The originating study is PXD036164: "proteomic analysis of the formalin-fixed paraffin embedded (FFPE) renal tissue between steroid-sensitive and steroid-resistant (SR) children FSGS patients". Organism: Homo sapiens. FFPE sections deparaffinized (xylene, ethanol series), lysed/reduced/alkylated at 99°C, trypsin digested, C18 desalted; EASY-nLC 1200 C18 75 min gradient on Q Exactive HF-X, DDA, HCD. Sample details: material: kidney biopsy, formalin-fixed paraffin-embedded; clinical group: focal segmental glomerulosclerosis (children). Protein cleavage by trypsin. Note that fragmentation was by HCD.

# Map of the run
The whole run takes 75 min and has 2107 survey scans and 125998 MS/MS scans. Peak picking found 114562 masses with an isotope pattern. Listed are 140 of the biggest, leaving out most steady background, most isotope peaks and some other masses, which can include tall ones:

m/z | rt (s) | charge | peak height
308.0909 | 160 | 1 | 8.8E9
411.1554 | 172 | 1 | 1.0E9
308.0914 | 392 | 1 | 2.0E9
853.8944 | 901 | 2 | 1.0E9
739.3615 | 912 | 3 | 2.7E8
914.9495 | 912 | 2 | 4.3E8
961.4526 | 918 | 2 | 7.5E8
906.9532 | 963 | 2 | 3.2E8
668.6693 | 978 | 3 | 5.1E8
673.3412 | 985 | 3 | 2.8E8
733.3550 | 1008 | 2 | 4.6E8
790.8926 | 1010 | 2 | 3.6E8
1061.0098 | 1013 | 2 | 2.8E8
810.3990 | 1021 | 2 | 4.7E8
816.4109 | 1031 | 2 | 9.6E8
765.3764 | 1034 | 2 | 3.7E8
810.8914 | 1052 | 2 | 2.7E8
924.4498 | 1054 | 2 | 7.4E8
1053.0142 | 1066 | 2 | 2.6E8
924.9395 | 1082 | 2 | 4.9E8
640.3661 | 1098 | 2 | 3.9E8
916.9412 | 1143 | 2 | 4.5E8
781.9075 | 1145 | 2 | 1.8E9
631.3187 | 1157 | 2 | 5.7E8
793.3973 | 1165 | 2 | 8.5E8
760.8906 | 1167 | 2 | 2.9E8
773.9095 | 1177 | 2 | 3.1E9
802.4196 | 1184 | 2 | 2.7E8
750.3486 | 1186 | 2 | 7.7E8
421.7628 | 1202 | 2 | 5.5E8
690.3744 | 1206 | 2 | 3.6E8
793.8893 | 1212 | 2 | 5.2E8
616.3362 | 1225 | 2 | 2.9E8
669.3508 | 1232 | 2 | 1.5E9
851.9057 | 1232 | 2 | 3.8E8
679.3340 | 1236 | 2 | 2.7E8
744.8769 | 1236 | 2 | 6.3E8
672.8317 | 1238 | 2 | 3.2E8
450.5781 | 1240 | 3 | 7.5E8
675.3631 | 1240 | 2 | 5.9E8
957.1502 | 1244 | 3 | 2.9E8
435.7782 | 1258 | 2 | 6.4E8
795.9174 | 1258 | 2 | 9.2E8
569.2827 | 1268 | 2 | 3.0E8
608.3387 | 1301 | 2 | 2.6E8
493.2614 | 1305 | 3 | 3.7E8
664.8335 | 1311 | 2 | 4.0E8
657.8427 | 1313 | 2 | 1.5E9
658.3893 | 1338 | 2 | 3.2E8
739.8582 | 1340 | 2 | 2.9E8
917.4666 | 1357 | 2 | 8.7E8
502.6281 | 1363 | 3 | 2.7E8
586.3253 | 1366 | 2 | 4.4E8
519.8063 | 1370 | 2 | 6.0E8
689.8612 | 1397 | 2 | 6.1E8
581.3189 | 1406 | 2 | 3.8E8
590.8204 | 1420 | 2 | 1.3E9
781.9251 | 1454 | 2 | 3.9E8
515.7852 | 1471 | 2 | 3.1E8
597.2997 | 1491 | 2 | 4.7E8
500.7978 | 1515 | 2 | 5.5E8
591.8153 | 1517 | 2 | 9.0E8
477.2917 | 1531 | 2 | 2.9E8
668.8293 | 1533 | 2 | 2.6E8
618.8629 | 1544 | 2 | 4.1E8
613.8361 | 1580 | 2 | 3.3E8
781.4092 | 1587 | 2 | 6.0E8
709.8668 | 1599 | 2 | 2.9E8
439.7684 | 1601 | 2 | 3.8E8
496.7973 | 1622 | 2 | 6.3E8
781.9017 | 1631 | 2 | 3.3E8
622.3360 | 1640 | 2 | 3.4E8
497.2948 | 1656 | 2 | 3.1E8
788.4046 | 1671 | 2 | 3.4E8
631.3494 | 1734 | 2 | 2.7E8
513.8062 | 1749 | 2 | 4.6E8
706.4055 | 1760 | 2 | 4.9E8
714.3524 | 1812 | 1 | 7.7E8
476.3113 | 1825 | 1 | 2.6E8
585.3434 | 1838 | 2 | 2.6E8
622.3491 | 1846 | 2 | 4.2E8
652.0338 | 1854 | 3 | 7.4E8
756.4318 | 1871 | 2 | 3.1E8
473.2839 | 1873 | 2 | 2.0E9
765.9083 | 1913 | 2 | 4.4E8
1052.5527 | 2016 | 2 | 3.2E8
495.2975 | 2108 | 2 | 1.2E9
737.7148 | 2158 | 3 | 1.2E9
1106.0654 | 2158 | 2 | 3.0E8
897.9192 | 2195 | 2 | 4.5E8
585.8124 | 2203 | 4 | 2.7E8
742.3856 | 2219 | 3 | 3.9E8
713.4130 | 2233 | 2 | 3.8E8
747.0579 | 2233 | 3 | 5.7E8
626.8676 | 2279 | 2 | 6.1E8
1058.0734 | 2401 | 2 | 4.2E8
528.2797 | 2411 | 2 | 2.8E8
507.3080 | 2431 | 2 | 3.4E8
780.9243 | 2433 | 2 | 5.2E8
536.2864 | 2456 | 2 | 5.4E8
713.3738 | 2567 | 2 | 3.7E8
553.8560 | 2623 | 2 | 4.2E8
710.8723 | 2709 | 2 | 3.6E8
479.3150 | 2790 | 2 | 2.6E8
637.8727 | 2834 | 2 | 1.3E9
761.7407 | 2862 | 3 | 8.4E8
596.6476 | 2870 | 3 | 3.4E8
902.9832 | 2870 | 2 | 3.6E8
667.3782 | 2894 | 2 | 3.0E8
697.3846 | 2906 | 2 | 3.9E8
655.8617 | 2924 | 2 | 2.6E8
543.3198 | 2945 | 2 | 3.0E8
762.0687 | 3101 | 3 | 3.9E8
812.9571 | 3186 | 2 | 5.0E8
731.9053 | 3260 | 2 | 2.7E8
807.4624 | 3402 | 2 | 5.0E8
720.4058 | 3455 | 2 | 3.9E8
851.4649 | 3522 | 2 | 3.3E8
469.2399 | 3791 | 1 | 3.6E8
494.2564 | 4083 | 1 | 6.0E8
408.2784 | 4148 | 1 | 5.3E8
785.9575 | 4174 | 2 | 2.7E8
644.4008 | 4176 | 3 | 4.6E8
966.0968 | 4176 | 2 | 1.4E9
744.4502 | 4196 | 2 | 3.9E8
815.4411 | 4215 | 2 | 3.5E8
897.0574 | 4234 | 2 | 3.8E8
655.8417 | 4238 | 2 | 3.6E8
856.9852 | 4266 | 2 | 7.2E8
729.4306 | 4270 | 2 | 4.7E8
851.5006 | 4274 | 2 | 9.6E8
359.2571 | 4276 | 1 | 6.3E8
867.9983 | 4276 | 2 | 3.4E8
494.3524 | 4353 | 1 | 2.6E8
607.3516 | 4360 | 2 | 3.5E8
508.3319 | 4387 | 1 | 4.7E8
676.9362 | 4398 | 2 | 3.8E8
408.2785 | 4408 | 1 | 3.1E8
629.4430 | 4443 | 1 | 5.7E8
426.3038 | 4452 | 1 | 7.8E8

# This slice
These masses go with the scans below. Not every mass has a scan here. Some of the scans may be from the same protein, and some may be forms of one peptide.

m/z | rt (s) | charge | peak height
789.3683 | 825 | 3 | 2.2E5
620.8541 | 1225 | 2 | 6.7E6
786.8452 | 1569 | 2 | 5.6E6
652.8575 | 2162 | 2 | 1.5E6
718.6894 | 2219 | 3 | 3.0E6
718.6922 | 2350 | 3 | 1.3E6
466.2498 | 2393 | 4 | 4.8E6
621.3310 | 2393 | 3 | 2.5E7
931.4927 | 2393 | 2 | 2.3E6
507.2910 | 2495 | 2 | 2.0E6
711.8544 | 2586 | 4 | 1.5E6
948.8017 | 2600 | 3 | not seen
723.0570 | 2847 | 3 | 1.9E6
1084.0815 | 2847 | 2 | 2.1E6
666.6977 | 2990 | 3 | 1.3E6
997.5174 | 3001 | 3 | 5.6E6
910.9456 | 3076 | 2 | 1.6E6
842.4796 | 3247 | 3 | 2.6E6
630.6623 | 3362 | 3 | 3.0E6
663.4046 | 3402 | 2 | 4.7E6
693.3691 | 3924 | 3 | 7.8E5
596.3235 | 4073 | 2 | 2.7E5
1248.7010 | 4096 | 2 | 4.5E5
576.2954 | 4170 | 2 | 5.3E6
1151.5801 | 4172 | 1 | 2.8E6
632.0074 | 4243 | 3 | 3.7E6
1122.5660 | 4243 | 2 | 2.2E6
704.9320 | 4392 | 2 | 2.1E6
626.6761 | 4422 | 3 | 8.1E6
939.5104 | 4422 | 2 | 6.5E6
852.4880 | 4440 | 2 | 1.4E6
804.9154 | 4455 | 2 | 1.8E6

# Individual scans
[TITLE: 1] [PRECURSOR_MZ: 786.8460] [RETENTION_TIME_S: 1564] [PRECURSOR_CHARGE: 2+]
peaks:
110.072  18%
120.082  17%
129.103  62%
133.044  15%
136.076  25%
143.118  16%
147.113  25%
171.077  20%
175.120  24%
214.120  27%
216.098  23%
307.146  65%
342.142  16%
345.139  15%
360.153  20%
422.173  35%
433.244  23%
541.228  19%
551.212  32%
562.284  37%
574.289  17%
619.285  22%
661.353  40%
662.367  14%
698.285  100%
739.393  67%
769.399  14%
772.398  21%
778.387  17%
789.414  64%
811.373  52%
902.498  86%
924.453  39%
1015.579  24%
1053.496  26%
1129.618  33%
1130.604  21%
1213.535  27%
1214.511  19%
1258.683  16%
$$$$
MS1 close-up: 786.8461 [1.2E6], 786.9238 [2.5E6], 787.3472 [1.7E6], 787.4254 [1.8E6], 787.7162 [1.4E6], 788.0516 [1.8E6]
Proposed peptides:
* GSNTC[+57.0215]ELIFEDC[+57.0215]K (0.99)
Fragment ions: imm F (120.082) | y1-H2O (129.103) | imm C(cam) (133.044) | y1 (147.113) | y2 (307.146) | b4-H2O (342.142) | b4 (360.153) | y3 (422.173) | y4 (551.212) | y5 (698.285) | y6 (811.373) | y7 (924.453) | y8 (1053.496) | y9 (1213.535)

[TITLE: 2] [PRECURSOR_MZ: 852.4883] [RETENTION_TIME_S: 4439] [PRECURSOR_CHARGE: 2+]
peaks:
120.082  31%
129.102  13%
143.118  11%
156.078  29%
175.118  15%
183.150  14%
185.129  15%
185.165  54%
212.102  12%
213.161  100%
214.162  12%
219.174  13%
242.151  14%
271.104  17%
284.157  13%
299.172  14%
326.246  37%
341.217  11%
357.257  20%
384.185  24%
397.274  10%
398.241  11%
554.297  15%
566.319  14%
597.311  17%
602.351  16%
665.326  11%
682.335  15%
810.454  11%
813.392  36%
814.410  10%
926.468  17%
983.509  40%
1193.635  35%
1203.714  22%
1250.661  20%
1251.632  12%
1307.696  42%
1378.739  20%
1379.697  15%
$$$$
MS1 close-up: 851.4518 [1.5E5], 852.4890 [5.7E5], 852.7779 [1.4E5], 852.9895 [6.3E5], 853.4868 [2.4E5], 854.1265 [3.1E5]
Proposed peptides:
* LVLAGGPLGLMQAVLDH (0.99)
Fragment ions: y1 (156.078) | LA internal (185.129) | a2 (185.165) | GGP internal (212.102) | b2 (213.161) | LAG internal (242.151) | y2 (271.104) | QAV internal (299.172) | b3 (326.246) | VLAG internal (341.217) | y3 (384.185) | b4 (397.274) | y5 (554.297) | y11^2+ (597.311) | y6-NH3 (665.326) | y7 (813.392) | y8 (926.468) | y9 (983.509) | y11 (1193.635) | b13-H2O (1203.714) | y12 (1250.661) | y13 (1307.696) | y14 (1378.739)

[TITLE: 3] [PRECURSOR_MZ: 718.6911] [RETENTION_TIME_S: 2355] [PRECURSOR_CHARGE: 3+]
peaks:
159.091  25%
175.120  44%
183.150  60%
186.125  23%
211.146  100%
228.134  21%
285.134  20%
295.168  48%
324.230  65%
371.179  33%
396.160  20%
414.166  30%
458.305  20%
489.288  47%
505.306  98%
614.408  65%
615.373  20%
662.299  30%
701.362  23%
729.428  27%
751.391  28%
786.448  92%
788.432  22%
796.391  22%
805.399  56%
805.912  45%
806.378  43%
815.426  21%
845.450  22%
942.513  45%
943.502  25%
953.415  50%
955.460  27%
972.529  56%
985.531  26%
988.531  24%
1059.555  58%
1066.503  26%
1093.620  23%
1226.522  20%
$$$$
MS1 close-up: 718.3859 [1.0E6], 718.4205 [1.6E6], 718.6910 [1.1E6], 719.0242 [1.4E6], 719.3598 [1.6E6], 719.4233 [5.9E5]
Proposed peptides: no peptide assigned

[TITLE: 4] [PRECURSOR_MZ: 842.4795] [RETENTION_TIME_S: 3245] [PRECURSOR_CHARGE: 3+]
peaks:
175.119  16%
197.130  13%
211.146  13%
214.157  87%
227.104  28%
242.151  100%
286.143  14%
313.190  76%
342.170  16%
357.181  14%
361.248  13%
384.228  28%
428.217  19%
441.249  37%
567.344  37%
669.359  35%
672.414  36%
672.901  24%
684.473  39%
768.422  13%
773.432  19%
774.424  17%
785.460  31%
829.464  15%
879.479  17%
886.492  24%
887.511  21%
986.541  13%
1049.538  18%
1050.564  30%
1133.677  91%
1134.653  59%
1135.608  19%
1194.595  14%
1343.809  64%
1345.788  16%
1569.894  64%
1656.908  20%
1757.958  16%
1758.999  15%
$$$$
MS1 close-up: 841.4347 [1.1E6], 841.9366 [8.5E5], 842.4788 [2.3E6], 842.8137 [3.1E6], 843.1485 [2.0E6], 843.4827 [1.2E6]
Proposed peptides:
* [+57.0215]-IAAAGLDVTSPEPLPTNHPLLTLK (0.75)
Fragment ions: PL internal (211.146) | a2 (214.157) | PE internal (227.104) | b2 (242.151) | GLD internal (286.143) | b3 (313.190) | AGLD internal (357.181) | y3 (361.248) | b4 (384.228) | b5 (441.249) | y10^2+ (567.344) | b7 (669.359) | y12^2+ (672.414) | y6 (684.473) | b8 (768.422) | y14^2+ (785.460) | y16^2+ (879.479) | y18^2+ (986.541) | y10 (1133.677) | y12 (1343.809) | y14 (1569.894) | y15 (1656.908) | y16 (1757.958)

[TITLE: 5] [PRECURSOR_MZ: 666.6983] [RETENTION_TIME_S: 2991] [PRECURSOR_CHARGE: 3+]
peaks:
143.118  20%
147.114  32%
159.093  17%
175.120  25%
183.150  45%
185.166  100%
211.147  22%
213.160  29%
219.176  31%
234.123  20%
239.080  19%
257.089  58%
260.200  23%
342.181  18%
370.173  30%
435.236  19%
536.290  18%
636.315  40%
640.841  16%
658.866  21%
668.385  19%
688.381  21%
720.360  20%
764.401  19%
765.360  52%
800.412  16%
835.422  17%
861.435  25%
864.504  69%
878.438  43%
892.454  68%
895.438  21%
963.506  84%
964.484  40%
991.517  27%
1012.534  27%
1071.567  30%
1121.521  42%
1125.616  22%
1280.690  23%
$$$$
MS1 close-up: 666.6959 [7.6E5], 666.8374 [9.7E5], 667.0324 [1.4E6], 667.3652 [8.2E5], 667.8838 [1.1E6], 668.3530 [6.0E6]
Proposed peptides:
* VISTMSVGIDH[+57.0215]LALDEIK (0.35)
Fragment ions: y1 (147.114) | a2 (185.166) | b2 (213.160) | y2 (260.200) | y11^2+ (640.841) | y6 (688.381) | y11 (1280.690)

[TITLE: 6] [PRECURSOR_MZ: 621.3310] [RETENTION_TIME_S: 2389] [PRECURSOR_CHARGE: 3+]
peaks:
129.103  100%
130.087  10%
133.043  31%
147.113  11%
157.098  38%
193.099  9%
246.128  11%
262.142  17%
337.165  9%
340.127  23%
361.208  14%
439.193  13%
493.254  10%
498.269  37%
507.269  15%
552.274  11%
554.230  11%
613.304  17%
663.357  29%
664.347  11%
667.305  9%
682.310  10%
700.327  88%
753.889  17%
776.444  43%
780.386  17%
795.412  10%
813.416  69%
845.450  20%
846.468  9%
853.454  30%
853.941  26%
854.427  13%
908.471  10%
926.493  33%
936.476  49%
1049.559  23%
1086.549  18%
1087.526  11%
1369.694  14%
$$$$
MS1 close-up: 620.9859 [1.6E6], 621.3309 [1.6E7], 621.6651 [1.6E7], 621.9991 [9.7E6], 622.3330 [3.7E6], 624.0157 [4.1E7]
Proposed peptides:
* GVAGAHGLLC[+57.0215]LLSDHVDK (0.99)
Fragment ions: a2 (129.103) | y1-NH3 (130.087) | imm C(cam) (133.043) | y1 (147.113) | b2 (157.098) | y2 (262.142) | AGAH internal (337.165) | SDH internal (340.127) | y3 (361.208) | SDHV internal (439.193) | b6 (493.254) | y4 (498.269) | y5 (613.304) | b8 (663.357) | y6-H2O (682.310) | y6 (700.327) | y13^2+ (753.889) | b9 (776.444) | y7-H2O (795.412) | y7 (813.416) | y16^2+ (853.454) | y8-H2O (908.471) | y8 (926.493) | b10 (936.476) | b11 (1049.559) | y12 (1369.694)

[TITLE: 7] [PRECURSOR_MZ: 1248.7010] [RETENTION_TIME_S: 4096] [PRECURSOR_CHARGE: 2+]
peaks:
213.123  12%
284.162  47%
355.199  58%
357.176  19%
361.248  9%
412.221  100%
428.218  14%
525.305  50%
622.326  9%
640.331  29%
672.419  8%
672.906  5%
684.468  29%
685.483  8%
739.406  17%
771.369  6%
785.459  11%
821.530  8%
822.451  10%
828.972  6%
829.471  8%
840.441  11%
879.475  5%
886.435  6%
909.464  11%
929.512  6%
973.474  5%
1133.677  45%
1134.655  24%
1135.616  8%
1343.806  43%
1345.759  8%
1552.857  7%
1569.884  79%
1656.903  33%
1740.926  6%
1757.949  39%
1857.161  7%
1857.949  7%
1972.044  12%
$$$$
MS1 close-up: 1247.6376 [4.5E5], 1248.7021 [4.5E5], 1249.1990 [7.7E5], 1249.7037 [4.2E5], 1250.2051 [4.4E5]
Proposed peptides:
* [+27.9949]-IAAAGLDVTSPEPLPTNHPLLTLK (0.90)
Fragment ions: b2 (213.123) | b3 (284.162) | b4 (355.199) | AGLD internal (357.176) | y3 (361.248) | b5 (412.221) | b6 (525.305) | b7-H2O (622.326) | b7 (640.331) | y6 (684.468) | b8 (739.406) | y14^2+ (785.459) | y7 (821.530) | b9-H2O (822.451) | y15^2+ (828.972) | y15^2+ isotope (829.471) | b9 (840.441) | b10-H2O (909.464) | y10 (1133.677) | y12 (1343.806) | y14-NH3 (1552.857) | y14 (1569.884) | y16-NH3 (1740.926) | y18 (1972.044)

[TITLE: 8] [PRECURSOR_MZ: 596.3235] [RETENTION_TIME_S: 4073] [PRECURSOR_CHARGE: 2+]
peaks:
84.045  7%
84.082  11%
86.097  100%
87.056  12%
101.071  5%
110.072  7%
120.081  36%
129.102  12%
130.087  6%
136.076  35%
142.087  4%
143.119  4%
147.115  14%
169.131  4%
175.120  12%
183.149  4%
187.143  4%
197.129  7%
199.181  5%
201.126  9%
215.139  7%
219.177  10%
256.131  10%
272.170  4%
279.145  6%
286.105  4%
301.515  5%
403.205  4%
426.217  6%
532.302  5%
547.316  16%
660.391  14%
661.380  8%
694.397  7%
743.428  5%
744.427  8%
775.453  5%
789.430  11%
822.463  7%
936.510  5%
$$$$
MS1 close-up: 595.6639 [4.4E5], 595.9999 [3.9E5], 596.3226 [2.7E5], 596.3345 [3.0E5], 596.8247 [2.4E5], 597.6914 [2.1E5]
Proposed peptides:
* [+27.9949]-LNFELTDALK (0.90)
Fragment ions: imm E-H2O (84.045) | imm K-NH3 (84.082) | imm L/I (86.097) | imm N (87.056) | imm F (120.081) | y1-H2O (129.102) | y1-NH3 (130.087) | b1 (142.087) | y1 (147.115) | LT-H2O internal (197.129) | LT internal (215.139) | b2 (256.131) | b3 (403.205) | y5 (547.316) | y6 (660.391) | y7 (789.430) | y8 (936.510)

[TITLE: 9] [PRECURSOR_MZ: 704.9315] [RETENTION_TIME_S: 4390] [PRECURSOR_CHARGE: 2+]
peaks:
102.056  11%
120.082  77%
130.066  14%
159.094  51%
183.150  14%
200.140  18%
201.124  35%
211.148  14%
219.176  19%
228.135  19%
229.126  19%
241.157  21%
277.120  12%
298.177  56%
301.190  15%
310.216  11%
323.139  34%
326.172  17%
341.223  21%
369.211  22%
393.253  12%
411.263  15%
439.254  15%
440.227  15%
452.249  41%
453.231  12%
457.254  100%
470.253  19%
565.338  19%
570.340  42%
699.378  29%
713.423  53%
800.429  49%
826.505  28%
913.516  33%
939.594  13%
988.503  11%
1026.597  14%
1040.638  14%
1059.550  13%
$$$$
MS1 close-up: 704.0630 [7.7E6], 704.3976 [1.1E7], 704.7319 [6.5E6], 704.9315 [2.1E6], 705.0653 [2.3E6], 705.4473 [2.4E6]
Proposed peptides:
* [+27.9949]-VLGATLLPDLIQK (0.90)
Fragment ions: b2 (241.157) | b3 (298.177) | LPD internal (326.172) | b4 (369.211) | LLPD internal (439.254) | b5-H2O (452.249) | b5 (470.253) | b6-H2O (565.338) | y6 (713.423) | y7 (826.505) | y8 (939.594) | y9 (1040.638)

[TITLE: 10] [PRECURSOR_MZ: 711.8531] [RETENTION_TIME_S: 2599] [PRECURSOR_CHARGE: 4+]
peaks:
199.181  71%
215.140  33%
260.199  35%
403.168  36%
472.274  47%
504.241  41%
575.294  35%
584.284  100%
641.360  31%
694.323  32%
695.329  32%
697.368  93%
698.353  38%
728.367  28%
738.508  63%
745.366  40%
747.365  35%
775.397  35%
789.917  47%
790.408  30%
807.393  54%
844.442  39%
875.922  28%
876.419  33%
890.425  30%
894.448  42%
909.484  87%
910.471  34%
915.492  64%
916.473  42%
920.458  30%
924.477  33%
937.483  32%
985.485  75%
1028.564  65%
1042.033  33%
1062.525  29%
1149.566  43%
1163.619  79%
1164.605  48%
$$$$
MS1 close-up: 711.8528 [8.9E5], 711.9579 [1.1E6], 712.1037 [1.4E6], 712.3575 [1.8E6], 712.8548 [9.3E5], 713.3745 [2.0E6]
Proposed peptides:
* GSNTC[+57.0215]ELIFEDC[+57.0215]K[+14.0157]IPAANILGHENK (0.30)
Fragment ions: y5 (584.284) | y6 (697.368) | y14^2+ (789.917) | y8 (924.477) | y17^2+ (985.485) | y18^2+ (1042.033) | y11 (1163.619)

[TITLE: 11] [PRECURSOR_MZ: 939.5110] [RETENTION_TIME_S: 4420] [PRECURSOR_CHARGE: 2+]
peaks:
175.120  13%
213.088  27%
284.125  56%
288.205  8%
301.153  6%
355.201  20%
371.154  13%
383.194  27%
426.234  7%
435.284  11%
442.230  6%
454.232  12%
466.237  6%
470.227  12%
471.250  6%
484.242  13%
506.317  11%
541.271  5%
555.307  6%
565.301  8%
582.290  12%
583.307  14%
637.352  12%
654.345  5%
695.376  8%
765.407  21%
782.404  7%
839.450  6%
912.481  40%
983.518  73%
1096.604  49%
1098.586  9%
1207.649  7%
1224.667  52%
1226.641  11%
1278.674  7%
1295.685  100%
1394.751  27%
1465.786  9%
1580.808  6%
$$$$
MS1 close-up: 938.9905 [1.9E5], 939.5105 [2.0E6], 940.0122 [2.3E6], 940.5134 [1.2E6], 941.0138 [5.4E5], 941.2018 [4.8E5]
Proposed peptides:
* LSPDAVAQLAFQMAFLR (0.99)
Fragment ions: y1 (175.120) | PD internal (213.088) | PDA internal (284.125) | y2 (288.205) | PDAV internal (383.194) | PDAVA internal (454.232) | b5-H2O (466.237) | b5 (484.242) | y4 (506.317) | b6-H2O (565.301) | PDAVAQ internal (582.290) | b6 (583.307) | y5 (637.352) | b7 (654.345) | y6 (765.407) | b8 (782.404) | y15^2+ (839.450) | y7 (912.481) | y8 (983.518) | y9 (1096.604) | y10-NH3 (1207.649) | y10 (1224.667) | y11-NH3 (1278.674) | y11 (1295.685) | y12 (1394.751) | y13 (1465.786) | y14 (1580.808)

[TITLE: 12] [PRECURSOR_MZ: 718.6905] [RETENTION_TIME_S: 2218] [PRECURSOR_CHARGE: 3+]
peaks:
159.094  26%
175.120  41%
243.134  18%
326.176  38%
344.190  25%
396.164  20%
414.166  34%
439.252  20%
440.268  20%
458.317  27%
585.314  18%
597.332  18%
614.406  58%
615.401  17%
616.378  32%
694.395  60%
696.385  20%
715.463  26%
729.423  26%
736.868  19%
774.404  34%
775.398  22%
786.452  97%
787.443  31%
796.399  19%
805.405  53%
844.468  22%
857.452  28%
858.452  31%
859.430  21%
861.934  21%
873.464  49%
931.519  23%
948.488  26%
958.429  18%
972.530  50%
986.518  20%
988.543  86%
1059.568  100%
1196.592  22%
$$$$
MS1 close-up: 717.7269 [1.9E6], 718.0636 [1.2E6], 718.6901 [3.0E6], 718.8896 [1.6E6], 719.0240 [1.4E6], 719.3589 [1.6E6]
Proposed peptides: no peptide assigned

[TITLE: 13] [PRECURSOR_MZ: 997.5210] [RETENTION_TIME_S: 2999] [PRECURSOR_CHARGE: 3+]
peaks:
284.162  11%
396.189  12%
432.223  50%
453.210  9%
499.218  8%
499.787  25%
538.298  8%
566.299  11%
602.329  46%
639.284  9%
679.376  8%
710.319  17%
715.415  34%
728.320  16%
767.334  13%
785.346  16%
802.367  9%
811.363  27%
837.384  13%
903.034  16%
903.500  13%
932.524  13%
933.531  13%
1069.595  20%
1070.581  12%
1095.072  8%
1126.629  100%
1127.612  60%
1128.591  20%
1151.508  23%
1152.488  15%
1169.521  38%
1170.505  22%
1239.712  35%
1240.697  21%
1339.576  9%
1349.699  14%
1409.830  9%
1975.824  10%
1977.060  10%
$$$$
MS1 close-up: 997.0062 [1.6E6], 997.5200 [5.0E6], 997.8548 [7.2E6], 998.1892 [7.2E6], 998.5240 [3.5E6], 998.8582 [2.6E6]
Proposed peptides:
* AEALC[+57.0215]KEYGETK[+14.0157]GPGPTVKPSGHLFFR (0.20)
* AEALC[+57.0215]KEYGETKGPGPTVK[+14.0157]PSGHLFFR (0.10)
Localization is not certain.
Fragment ions (first sequence): y7^2+ (432.223) | b7-NH3 (785.346) | b7 (802.367) | y9-H2O (1070.581) | y20^2+ (1095.072) | b10 (1151.508)

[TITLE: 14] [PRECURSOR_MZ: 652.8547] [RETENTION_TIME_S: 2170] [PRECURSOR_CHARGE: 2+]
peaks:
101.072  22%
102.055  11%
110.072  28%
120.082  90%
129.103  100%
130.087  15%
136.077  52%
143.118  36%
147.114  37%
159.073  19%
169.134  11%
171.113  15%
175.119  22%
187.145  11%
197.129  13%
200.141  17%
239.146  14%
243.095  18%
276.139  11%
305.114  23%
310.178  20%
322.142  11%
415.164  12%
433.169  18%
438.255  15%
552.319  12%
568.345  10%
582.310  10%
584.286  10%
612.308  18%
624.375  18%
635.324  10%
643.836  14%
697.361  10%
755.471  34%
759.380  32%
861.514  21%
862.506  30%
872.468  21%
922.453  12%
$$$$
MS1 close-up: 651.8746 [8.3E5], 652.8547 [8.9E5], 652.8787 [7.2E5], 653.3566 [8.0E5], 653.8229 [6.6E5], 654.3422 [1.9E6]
Proposed peptides:
* [+27.9949]-IPAANILGHENK (0.40)
Fragment ions: imm E (102.055) | imm H (110.072) | y1-H2O (129.103) | y1-NH3 (130.087) | y1 (147.114) | b3 (310.178) | y11^2+ (582.310) | y5 (584.286) | parent-H2O^2+ (643.836) | y6 (697.361)

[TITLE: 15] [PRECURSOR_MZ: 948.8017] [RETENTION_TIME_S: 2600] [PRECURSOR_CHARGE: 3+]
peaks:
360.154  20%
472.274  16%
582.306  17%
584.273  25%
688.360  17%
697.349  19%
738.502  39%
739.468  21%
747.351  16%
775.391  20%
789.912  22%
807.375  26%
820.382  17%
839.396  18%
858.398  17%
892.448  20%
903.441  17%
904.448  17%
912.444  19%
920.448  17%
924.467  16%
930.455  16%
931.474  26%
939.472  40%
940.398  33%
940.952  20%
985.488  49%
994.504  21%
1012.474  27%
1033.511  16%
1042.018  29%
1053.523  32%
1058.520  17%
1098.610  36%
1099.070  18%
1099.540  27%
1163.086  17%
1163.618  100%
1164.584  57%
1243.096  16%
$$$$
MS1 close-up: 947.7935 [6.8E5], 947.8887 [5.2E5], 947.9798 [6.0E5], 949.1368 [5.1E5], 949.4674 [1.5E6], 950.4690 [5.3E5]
Proposed peptides:
* GSNTC[+57.0215]ELIFEDC[+57.0215]K[+14.0157]IPAANILGHENK (0.35)
Fragment ions: b4 (360.154) | y11^2+ (582.306) | y5 (584.273) | y6 (697.349) | y14^2+ (789.912) | y16-NH3^2+ (903.441) | y8 (924.467) | y17^2+ (985.488) | y18-NH3^2+ (1033.511) | y18^2+ (1042.018) | y20^2+ (1163.086) | y11 (1163.618) | y21^2+ (1243.096)

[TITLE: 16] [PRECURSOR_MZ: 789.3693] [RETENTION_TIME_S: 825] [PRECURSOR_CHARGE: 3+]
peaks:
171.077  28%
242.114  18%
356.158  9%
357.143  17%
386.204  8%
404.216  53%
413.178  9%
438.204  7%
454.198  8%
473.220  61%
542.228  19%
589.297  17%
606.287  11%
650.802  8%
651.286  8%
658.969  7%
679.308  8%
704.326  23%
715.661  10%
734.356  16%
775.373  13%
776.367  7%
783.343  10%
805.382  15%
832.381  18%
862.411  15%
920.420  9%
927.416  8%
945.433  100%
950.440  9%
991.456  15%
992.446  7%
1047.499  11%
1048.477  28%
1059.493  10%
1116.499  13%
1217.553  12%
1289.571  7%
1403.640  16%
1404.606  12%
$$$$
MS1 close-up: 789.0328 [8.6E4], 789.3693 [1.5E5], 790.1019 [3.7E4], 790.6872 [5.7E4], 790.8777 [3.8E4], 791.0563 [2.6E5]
Proposed peptides: no confident match

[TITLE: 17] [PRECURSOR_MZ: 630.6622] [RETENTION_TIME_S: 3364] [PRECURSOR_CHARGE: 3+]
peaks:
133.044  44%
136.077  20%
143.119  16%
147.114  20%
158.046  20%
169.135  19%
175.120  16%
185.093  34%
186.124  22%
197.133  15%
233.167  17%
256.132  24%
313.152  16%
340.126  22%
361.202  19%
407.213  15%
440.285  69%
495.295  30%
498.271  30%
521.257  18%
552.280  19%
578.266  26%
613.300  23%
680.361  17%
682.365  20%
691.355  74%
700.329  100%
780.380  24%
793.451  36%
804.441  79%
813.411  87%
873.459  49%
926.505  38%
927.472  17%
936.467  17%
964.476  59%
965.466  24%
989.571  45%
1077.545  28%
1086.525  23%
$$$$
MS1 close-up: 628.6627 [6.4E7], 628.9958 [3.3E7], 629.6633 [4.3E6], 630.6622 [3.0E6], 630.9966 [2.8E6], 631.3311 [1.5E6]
Compared with scan 6, this peptide measures about 27.99 Da heavier. Shared peaks include that scan's y1, y3, y4, y5, y6, y7 and y8. Moved by the same mass: that scan's b2 to 185.093, b6 to 521.257, b8 to 691.355, b9 to 804.441, b10 to 964.476.
Proposed peptides:
* [+27.9949]-GVAGAHGLLC[+57.0215]LLSDHVDK (0.90)
Fragment ions: imm C(cam) (133.044) | y1 (147.114) | b2 (185.093) | b3 (256.132) | b4 (313.152) | SDH internal (340.126) | y3 (361.202) | y7^2+ (407.213) | y4 (498.271) | b6 (521.257) | b7 (578.266) | y5 (613.300) | b8 (691.355) | y6 (700.329) | b9 (804.441) | y7 (813.411) | y8 (926.505) | b10 (964.476) | b11 (1077.545) | y9 (1086.525)

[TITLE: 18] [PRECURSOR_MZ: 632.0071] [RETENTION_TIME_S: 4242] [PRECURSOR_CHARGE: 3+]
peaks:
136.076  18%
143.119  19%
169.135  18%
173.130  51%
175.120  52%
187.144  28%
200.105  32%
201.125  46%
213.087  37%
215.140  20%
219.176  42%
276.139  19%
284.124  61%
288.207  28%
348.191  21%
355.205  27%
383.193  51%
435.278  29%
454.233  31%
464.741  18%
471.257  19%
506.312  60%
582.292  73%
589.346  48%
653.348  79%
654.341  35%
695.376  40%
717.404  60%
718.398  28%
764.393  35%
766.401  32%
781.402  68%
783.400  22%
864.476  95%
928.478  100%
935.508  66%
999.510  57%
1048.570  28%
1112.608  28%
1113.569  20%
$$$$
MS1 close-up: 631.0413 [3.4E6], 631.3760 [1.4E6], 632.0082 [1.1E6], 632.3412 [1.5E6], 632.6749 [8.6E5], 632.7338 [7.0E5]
Against scan 11, this peptide measures about 15.99 Da heavier. Recurring here: that scan's b7, y1, y2 and y4. Moved by the same mass: that scan's y5 to 653.348, y6 to 781.402, y7 to 928.478, y8 to 999.510, y9 to 1112.608.
Proposed peptides:
* LSPDAVAQLAFQM[+15.9949]AFLR (0.99)
Fragment ions: a2 (173.130) | y1 (175.120) | AQ internal (200.105) | b2 (201.125) | PD internal (213.087) | PDA internal (284.124) | y2 (288.207) | PDAV internal (383.193) | y3 (435.278) | PDAVA internal (454.233) | y7^2+ (464.741) | y4 (506.312) | PDAVAQ internal (582.292) | y5-CH4SO (589.346) | y5 (653.348) | b7 (654.341) | y6-CH4SO (717.404) | b8-H2O (764.393) | y6 (781.402) | y7-CH4SO (864.476) | y7 (928.478) | y8 (999.510) | y9 (1112.608)

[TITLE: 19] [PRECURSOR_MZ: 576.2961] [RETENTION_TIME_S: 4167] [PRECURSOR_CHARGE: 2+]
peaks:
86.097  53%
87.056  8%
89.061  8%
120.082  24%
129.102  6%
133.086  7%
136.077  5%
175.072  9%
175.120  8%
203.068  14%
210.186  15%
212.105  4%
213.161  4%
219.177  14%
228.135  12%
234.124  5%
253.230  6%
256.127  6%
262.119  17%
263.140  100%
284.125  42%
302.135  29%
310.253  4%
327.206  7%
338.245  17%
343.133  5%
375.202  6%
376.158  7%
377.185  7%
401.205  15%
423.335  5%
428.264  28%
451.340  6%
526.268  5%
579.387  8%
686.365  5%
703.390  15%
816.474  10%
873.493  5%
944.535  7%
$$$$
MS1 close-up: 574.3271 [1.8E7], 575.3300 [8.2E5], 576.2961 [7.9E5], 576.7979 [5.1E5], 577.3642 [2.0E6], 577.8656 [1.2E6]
Proposed peptides:
* DSVVLNFNPF (0.99)
Fragment ions: imm L/I (86.097) | imm N (87.056) | imm F (120.082) | a2 (175.072) | b2 (203.068) | NP internal (212.105) | VL internal (213.161) | LN internal (228.135) | NF-CO internal (234.124) | NF internal (262.119) | y2 (263.140) | b3-H2O (284.125) | b3 (302.135) | VLN internal (327.206) | LNF internal (375.202) | y3 (377.185) | b4 (401.205)

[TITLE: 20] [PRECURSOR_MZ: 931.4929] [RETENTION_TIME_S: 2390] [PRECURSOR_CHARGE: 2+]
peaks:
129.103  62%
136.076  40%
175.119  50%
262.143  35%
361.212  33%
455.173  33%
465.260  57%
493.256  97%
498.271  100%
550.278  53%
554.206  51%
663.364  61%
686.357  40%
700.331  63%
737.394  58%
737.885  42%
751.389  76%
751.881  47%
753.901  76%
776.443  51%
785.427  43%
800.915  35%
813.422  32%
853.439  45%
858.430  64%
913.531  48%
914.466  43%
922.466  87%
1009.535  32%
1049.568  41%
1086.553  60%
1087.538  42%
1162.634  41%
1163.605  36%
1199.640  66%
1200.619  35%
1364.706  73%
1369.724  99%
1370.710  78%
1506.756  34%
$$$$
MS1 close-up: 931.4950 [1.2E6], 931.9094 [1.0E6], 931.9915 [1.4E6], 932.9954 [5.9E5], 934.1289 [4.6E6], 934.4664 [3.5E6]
Same neutral mass as scan 6, at another charge and at about the same time. Recurring here: scan 6's b11, y2, y3, y4, y6, y7, y13^2+ and y16^2+.
Proposed peptides:
* GVAGAHGLLC[+57.0215]LLSDHVDK (0.99)
Fragment ions: a2 (129.103) | y2 (262.143) | y3 (361.212) | a6 (465.260) | b6 (493.256) | y4 (498.271) | b7 (550.278) | b8 (663.364) | y6 (700.331) | b15^2+ (751.389) | y13^2+ (753.901) | b9 (776.443) | b16^2+ (800.915) | y7 (813.422) | y16^2+ (853.439) | b17^2+ (858.430) | b11 (1049.568) | y9 (1086.553) | b12 (1162.634) | y10 (1199.640) | b14 (1364.706) | y12 (1369.724)

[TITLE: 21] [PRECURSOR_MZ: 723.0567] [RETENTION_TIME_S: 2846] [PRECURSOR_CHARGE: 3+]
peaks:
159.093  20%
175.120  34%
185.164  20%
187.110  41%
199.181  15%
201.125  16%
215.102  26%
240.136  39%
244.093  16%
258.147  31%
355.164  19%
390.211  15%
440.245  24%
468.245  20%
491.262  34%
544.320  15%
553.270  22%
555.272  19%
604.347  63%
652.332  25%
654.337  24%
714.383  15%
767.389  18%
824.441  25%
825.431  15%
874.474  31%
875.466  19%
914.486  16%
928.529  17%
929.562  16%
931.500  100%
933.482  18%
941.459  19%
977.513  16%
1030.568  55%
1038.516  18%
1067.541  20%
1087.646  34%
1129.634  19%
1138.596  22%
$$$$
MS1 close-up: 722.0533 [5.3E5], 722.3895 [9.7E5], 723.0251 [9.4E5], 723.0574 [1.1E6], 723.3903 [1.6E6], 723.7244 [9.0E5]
Proposed peptides:
* GSILDPSPEAAVVGGNVLTSQR (0.90)
Fragment ions: y1 (175.120) | SI internal (201.125) | b3-H2O (240.136) | b3 (258.147) | y3 (390.211) | b5-H2O (468.245) | y4 (491.262) | y5 (604.347) | b7-H2O (652.332) | b8 (767.389) | y8 (874.474) | y9-NH3 (914.486) | y9 (931.500) | y10 (1030.568) | b11 (1038.516) | y11 (1129.634)

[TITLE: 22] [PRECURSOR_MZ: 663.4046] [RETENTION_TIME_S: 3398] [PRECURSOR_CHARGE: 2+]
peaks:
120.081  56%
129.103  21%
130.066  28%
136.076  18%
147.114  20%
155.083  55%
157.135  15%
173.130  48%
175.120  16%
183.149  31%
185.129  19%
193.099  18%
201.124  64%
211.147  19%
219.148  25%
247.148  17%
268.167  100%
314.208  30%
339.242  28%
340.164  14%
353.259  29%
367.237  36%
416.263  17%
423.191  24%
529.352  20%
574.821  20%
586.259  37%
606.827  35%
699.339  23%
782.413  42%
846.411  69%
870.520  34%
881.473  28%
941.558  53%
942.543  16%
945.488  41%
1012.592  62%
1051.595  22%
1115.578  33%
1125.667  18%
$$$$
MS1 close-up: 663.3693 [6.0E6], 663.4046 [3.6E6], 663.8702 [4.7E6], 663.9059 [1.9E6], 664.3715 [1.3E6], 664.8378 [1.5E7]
Proposed peptides:
* SLLAANNLLAGLR (0.99)
Fragment ions: a2 (173.130) | y1 (175.120) | b2 (201.124) | b3 (314.208) | b4-H2O (367.237) | y4 (416.263) | y5 (529.352) | y8 (870.520) | y9 (941.558) | y10 (1012.592) | y11 (1125.667)

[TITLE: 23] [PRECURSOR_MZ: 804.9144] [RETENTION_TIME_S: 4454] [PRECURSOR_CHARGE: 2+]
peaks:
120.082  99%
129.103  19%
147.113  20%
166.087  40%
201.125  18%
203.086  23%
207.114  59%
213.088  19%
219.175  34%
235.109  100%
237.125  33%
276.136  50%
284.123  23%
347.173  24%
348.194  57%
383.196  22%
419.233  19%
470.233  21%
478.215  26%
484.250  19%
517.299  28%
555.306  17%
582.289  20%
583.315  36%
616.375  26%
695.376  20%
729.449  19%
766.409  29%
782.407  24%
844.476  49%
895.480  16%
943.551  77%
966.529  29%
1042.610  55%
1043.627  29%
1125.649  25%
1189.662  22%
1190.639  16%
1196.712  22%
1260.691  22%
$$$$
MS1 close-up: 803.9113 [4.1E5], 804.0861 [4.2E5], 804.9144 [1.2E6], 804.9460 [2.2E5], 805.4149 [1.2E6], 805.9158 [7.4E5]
Against scan 11, the neutral mass is about 269.19 Da lighter. Shared peaks include scan 11's b5, b6 and b8. Moved by the same mass: scan 11's y4 to 237.125 (y2 here).
Proposed peptides:
* LSPDAVAQLAFQMAF (0.99)
Fragment ions: imm F (120.082) | y1 (166.087) | b2 (201.125) | y2 (237.125) | PDA internal (284.123) | AFQ internal (347.173) | PDAV internal (383.196) | y4-H2O (478.215) | b5 (484.250) | PDAVAQ internal (582.289) | b6 (583.315) | b8 (782.407) | b9 (895.480) | b10 (966.529)

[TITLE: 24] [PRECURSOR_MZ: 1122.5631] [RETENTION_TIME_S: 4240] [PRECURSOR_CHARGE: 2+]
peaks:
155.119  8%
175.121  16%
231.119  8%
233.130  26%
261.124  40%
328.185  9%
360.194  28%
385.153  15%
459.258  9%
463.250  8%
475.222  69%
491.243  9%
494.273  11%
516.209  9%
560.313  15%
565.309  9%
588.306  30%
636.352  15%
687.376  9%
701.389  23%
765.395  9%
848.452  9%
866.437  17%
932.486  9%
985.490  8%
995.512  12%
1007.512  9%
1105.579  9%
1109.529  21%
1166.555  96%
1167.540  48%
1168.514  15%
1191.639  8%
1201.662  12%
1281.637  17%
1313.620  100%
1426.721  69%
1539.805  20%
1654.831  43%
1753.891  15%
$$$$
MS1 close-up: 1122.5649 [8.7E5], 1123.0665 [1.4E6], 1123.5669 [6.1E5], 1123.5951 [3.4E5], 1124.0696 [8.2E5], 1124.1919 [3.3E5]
Proposed peptides:
* VMPYVDILFGNETEAATFAR (0.99)
Fragment ions: y1 (175.121) | b2 (231.119) | PY-CO internal (233.130) | PY internal (261.124) | PYV internal (360.194) | PYVD internal (475.222) | b4 (491.243) | y4 (494.273) | y5 (565.309) | PYVDI internal (588.306) | y6 (636.352) | PYVDIL internal (701.389) | y7 (765.395) | y8 (866.437) | y18^2+ (1007.512) | y10 (1109.529) | y11 (1166.555) | y12 (1313.620) | y13 (1426.721) | y14 (1539.805) | y15 (1654.831) | y16 (1753.891)

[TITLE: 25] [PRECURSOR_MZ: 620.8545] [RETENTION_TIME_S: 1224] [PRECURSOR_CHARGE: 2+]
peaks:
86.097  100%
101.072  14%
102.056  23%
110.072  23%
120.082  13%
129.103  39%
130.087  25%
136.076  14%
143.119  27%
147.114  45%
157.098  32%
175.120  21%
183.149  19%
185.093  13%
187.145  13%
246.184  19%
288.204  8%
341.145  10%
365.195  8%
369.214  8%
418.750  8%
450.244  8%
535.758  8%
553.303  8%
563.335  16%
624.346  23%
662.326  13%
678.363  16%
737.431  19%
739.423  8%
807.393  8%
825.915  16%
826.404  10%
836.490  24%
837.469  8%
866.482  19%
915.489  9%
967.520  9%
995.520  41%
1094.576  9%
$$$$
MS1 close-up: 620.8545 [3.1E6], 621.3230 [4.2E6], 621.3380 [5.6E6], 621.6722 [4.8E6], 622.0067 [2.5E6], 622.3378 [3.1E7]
Proposed peptides:
* [+57.0215]-RLPEAIEEVK (0.45)
* RLPE[+57.0215]AIEEVK (0.20)
Localization is not certain.
Fragment ions (first sequence): imm L/I (86.097) | imm E (102.056) | y1-H2O (129.103) | y1-NH3 (130.087) | y1 (147.114) | y2 (246.184) | b6^2+ (369.214) | b4 (553.303) | b5 (624.346) | b6 (737.431) | b7 (866.482) | a8 (967.520) | b8 (995.520) | b9 (1094.576)

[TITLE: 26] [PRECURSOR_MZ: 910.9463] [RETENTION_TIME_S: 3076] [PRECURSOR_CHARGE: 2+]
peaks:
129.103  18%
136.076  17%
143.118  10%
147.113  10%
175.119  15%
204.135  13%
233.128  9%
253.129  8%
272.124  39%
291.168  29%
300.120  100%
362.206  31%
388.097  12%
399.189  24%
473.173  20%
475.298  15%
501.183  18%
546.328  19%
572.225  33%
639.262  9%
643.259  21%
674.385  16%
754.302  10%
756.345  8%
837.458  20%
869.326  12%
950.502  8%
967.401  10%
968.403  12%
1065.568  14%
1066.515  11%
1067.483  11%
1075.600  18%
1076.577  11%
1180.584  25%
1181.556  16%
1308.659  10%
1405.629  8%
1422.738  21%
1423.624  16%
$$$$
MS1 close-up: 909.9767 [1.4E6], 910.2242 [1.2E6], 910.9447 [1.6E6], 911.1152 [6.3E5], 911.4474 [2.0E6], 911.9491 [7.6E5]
Proposed peptides:
* [+27.9949]-GDVVNQDDLYQALASGK (0.80)
Fragment ions: y1-H2O (129.103) | imm Y (136.076) | y1 (147.113) | y2 (204.135) | a3 (272.124) | y3 (291.168) | b3 (300.120) | y4 (362.206) | b4 (399.189) | y5 (475.298) | y6 (546.328) | y7 (674.385) | y8 (837.458) | b9-NH3 (967.401) | y10 (1065.568) | y11 (1180.584) | y12 (1308.659)

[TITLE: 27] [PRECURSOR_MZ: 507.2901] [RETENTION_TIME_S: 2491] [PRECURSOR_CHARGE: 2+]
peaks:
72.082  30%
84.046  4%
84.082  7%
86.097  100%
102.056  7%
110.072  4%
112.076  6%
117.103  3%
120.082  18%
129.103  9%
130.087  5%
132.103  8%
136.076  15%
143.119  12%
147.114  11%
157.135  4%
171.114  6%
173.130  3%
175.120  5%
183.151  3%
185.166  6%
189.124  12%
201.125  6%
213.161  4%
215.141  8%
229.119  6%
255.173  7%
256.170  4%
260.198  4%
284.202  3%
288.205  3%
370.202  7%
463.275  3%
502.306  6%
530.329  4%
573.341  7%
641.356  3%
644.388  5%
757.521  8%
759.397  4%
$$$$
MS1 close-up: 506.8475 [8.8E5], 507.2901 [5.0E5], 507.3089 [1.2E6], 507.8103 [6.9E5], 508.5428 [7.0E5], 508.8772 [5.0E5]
Proposed peptides:
* [+27.9949]-ILDAAGANLK (0.85)
Fragment ions: imm K-NH3 (84.082) | imm L/I (86.097) | y1-H2O (129.103) | y1-NH3 (130.087) | y1 (147.114) | LD-CO internal (201.125) | LD internal (229.119) | b2 (255.173) | y2 (260.198) | b3 (370.202) | y5 (502.306) | y6 (573.341) | y7 (644.388) | y8 (759.397)

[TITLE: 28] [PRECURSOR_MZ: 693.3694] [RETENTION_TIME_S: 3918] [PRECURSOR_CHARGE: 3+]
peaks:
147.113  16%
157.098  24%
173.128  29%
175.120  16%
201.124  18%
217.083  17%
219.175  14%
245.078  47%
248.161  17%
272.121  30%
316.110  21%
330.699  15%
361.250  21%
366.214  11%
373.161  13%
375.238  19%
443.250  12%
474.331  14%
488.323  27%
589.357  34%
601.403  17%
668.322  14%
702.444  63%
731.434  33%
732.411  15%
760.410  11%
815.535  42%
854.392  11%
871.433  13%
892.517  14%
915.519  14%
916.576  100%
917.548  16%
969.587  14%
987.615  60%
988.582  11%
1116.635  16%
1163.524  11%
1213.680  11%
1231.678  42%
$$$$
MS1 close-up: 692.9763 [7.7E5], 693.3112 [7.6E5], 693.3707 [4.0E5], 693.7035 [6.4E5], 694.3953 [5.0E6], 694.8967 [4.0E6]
Proposed peptides:
* HAPGLIAALAYETANFYQK (0.90)
Fragment ions: y1 (147.113) | b7^2+ (330.699) | b8^2+ (366.214) | b6 (589.357) | b8 (731.434) | y7-NH3 (854.392) | y7 (871.433) | y9 (1163.524)

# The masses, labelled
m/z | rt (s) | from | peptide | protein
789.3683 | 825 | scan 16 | unlabelled | -
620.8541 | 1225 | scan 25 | [+57.0215]-RLPEAIEEVK (only a guess) | GRHPR, if the peptide is right
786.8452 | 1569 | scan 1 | GSNTC[+57.0215]ELIFEDC[+57.0215]K | IVD
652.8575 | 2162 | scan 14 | [+27.9949]-IPAANILGHENK (only a guess) | IVD, if the peptide is right
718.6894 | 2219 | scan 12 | unlabelled | -
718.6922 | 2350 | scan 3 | unlabelled | -
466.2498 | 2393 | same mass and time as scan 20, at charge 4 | GVAGAHGLLC[+57.0215]LLSDHVDK | GRHPR
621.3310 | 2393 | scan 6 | GVAGAHGLLC[+57.0215]LLSDHVDK | GRHPR
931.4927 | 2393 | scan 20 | GVAGAHGLLC[+57.0215]LLSDHVDK | GRHPR
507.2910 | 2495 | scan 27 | [+27.9949]-ILDAAGANLK | GRHPR
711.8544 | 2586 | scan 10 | GSNTC[+57.0215]ELIFEDC[+57.0215]K[+14.0157]IPAANILGHENK (only a guess) | IVD, if the peptide is right
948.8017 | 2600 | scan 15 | GSNTC[+57.0215]ELIFEDC[+57.0215]K[+14.0157]IPAANILGHENK (only a guess) | IVD, if the peptide is right
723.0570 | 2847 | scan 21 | GSILDPSPEAAVVGGNVLTSQR | OPLAH
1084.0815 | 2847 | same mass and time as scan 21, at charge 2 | GSILDPSPEAAVVGGNVLTSQR | OPLAH
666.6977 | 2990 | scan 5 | VISTMSVGIDH[+57.0215]LALDEIK (only a guess) | GRHPR, if the peptide is right
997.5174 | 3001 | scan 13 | AEALC[+57.0215]KEYGETK[+14.0157]GPGPTVKPSGHLFFR (only a guess) | BROX, if the peptide is right
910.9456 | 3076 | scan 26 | [+27.9949]-GDVVNQDDLYQALASGK (uncertain) | GRHPR, if the peptide is right
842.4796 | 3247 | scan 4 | [+57.0215]-IAAAGLDVTSPEPLPTNHPLLTLK (uncertain) | GRHPR, if the peptide is right
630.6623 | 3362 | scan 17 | [+27.9949]-GVAGAHGLLC[+57.0215]LLSDHVDK | GRHPR
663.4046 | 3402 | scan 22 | SLLAANNLLAGLR | GRHPR
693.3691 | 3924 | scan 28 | HAPGLIAALAYETANFYQK | BROX
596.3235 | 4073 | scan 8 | [+27.9949]-LNFELTDALK | CPT2
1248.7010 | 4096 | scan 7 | [+27.9949]-IAAAGLDVTSPEPLPTNHPLLTLK | GRHPR
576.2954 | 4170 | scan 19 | DSVVLNFNPF | CPT2
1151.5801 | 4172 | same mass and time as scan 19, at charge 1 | DSVVLNFNPF | CPT2
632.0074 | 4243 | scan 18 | LSPDAVAQLAFQM[+15.9949]AFLR | CPT2
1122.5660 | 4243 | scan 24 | VMPYVDILFGNETEAATFAR | ADK
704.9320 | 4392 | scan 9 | [+27.9949]-VLGATLLPDLIQK | NPEPPS
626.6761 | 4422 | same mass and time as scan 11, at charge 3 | LSPDAVAQLAFQMAFLR | CPT2
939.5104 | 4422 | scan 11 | LSPDAVAQLAFQMAFLR | CPT2
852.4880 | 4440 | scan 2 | LVLAGGPLGLMQAVLDH | IVD
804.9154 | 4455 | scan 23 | LSPDAVAQLAFQMAF | CPT2

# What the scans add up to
- Scans 1 and 2: 2 peptides of Isovaleryl-CoA dehydrogenase, mitochondrial (IVD, P26440). These scans cover residues 250-262 and 288-304 of its 426 residues. Scans 10, 14 and 15 may belong here too.
- Scans 6, 7, 17, 20, 22 and 27: 4 peptides of Glyoxylate reductase/hydroxypyruvate reductase (GRHPR, Q9UBQ7). These scans cover residues 48-65, 67-76, 263-286 and 306-318 of its 328 residues. Scans 4, 5, 25 and 26 may belong here too.
- Scans 8, 11, 18, 19 and 23: 4 peptides of Carnitine O-palmitoyltransferase 2, mitochondrial (CPT2, P23786). These scans cover residues 125-134, 415-424 and 461-477 of its 658 residues.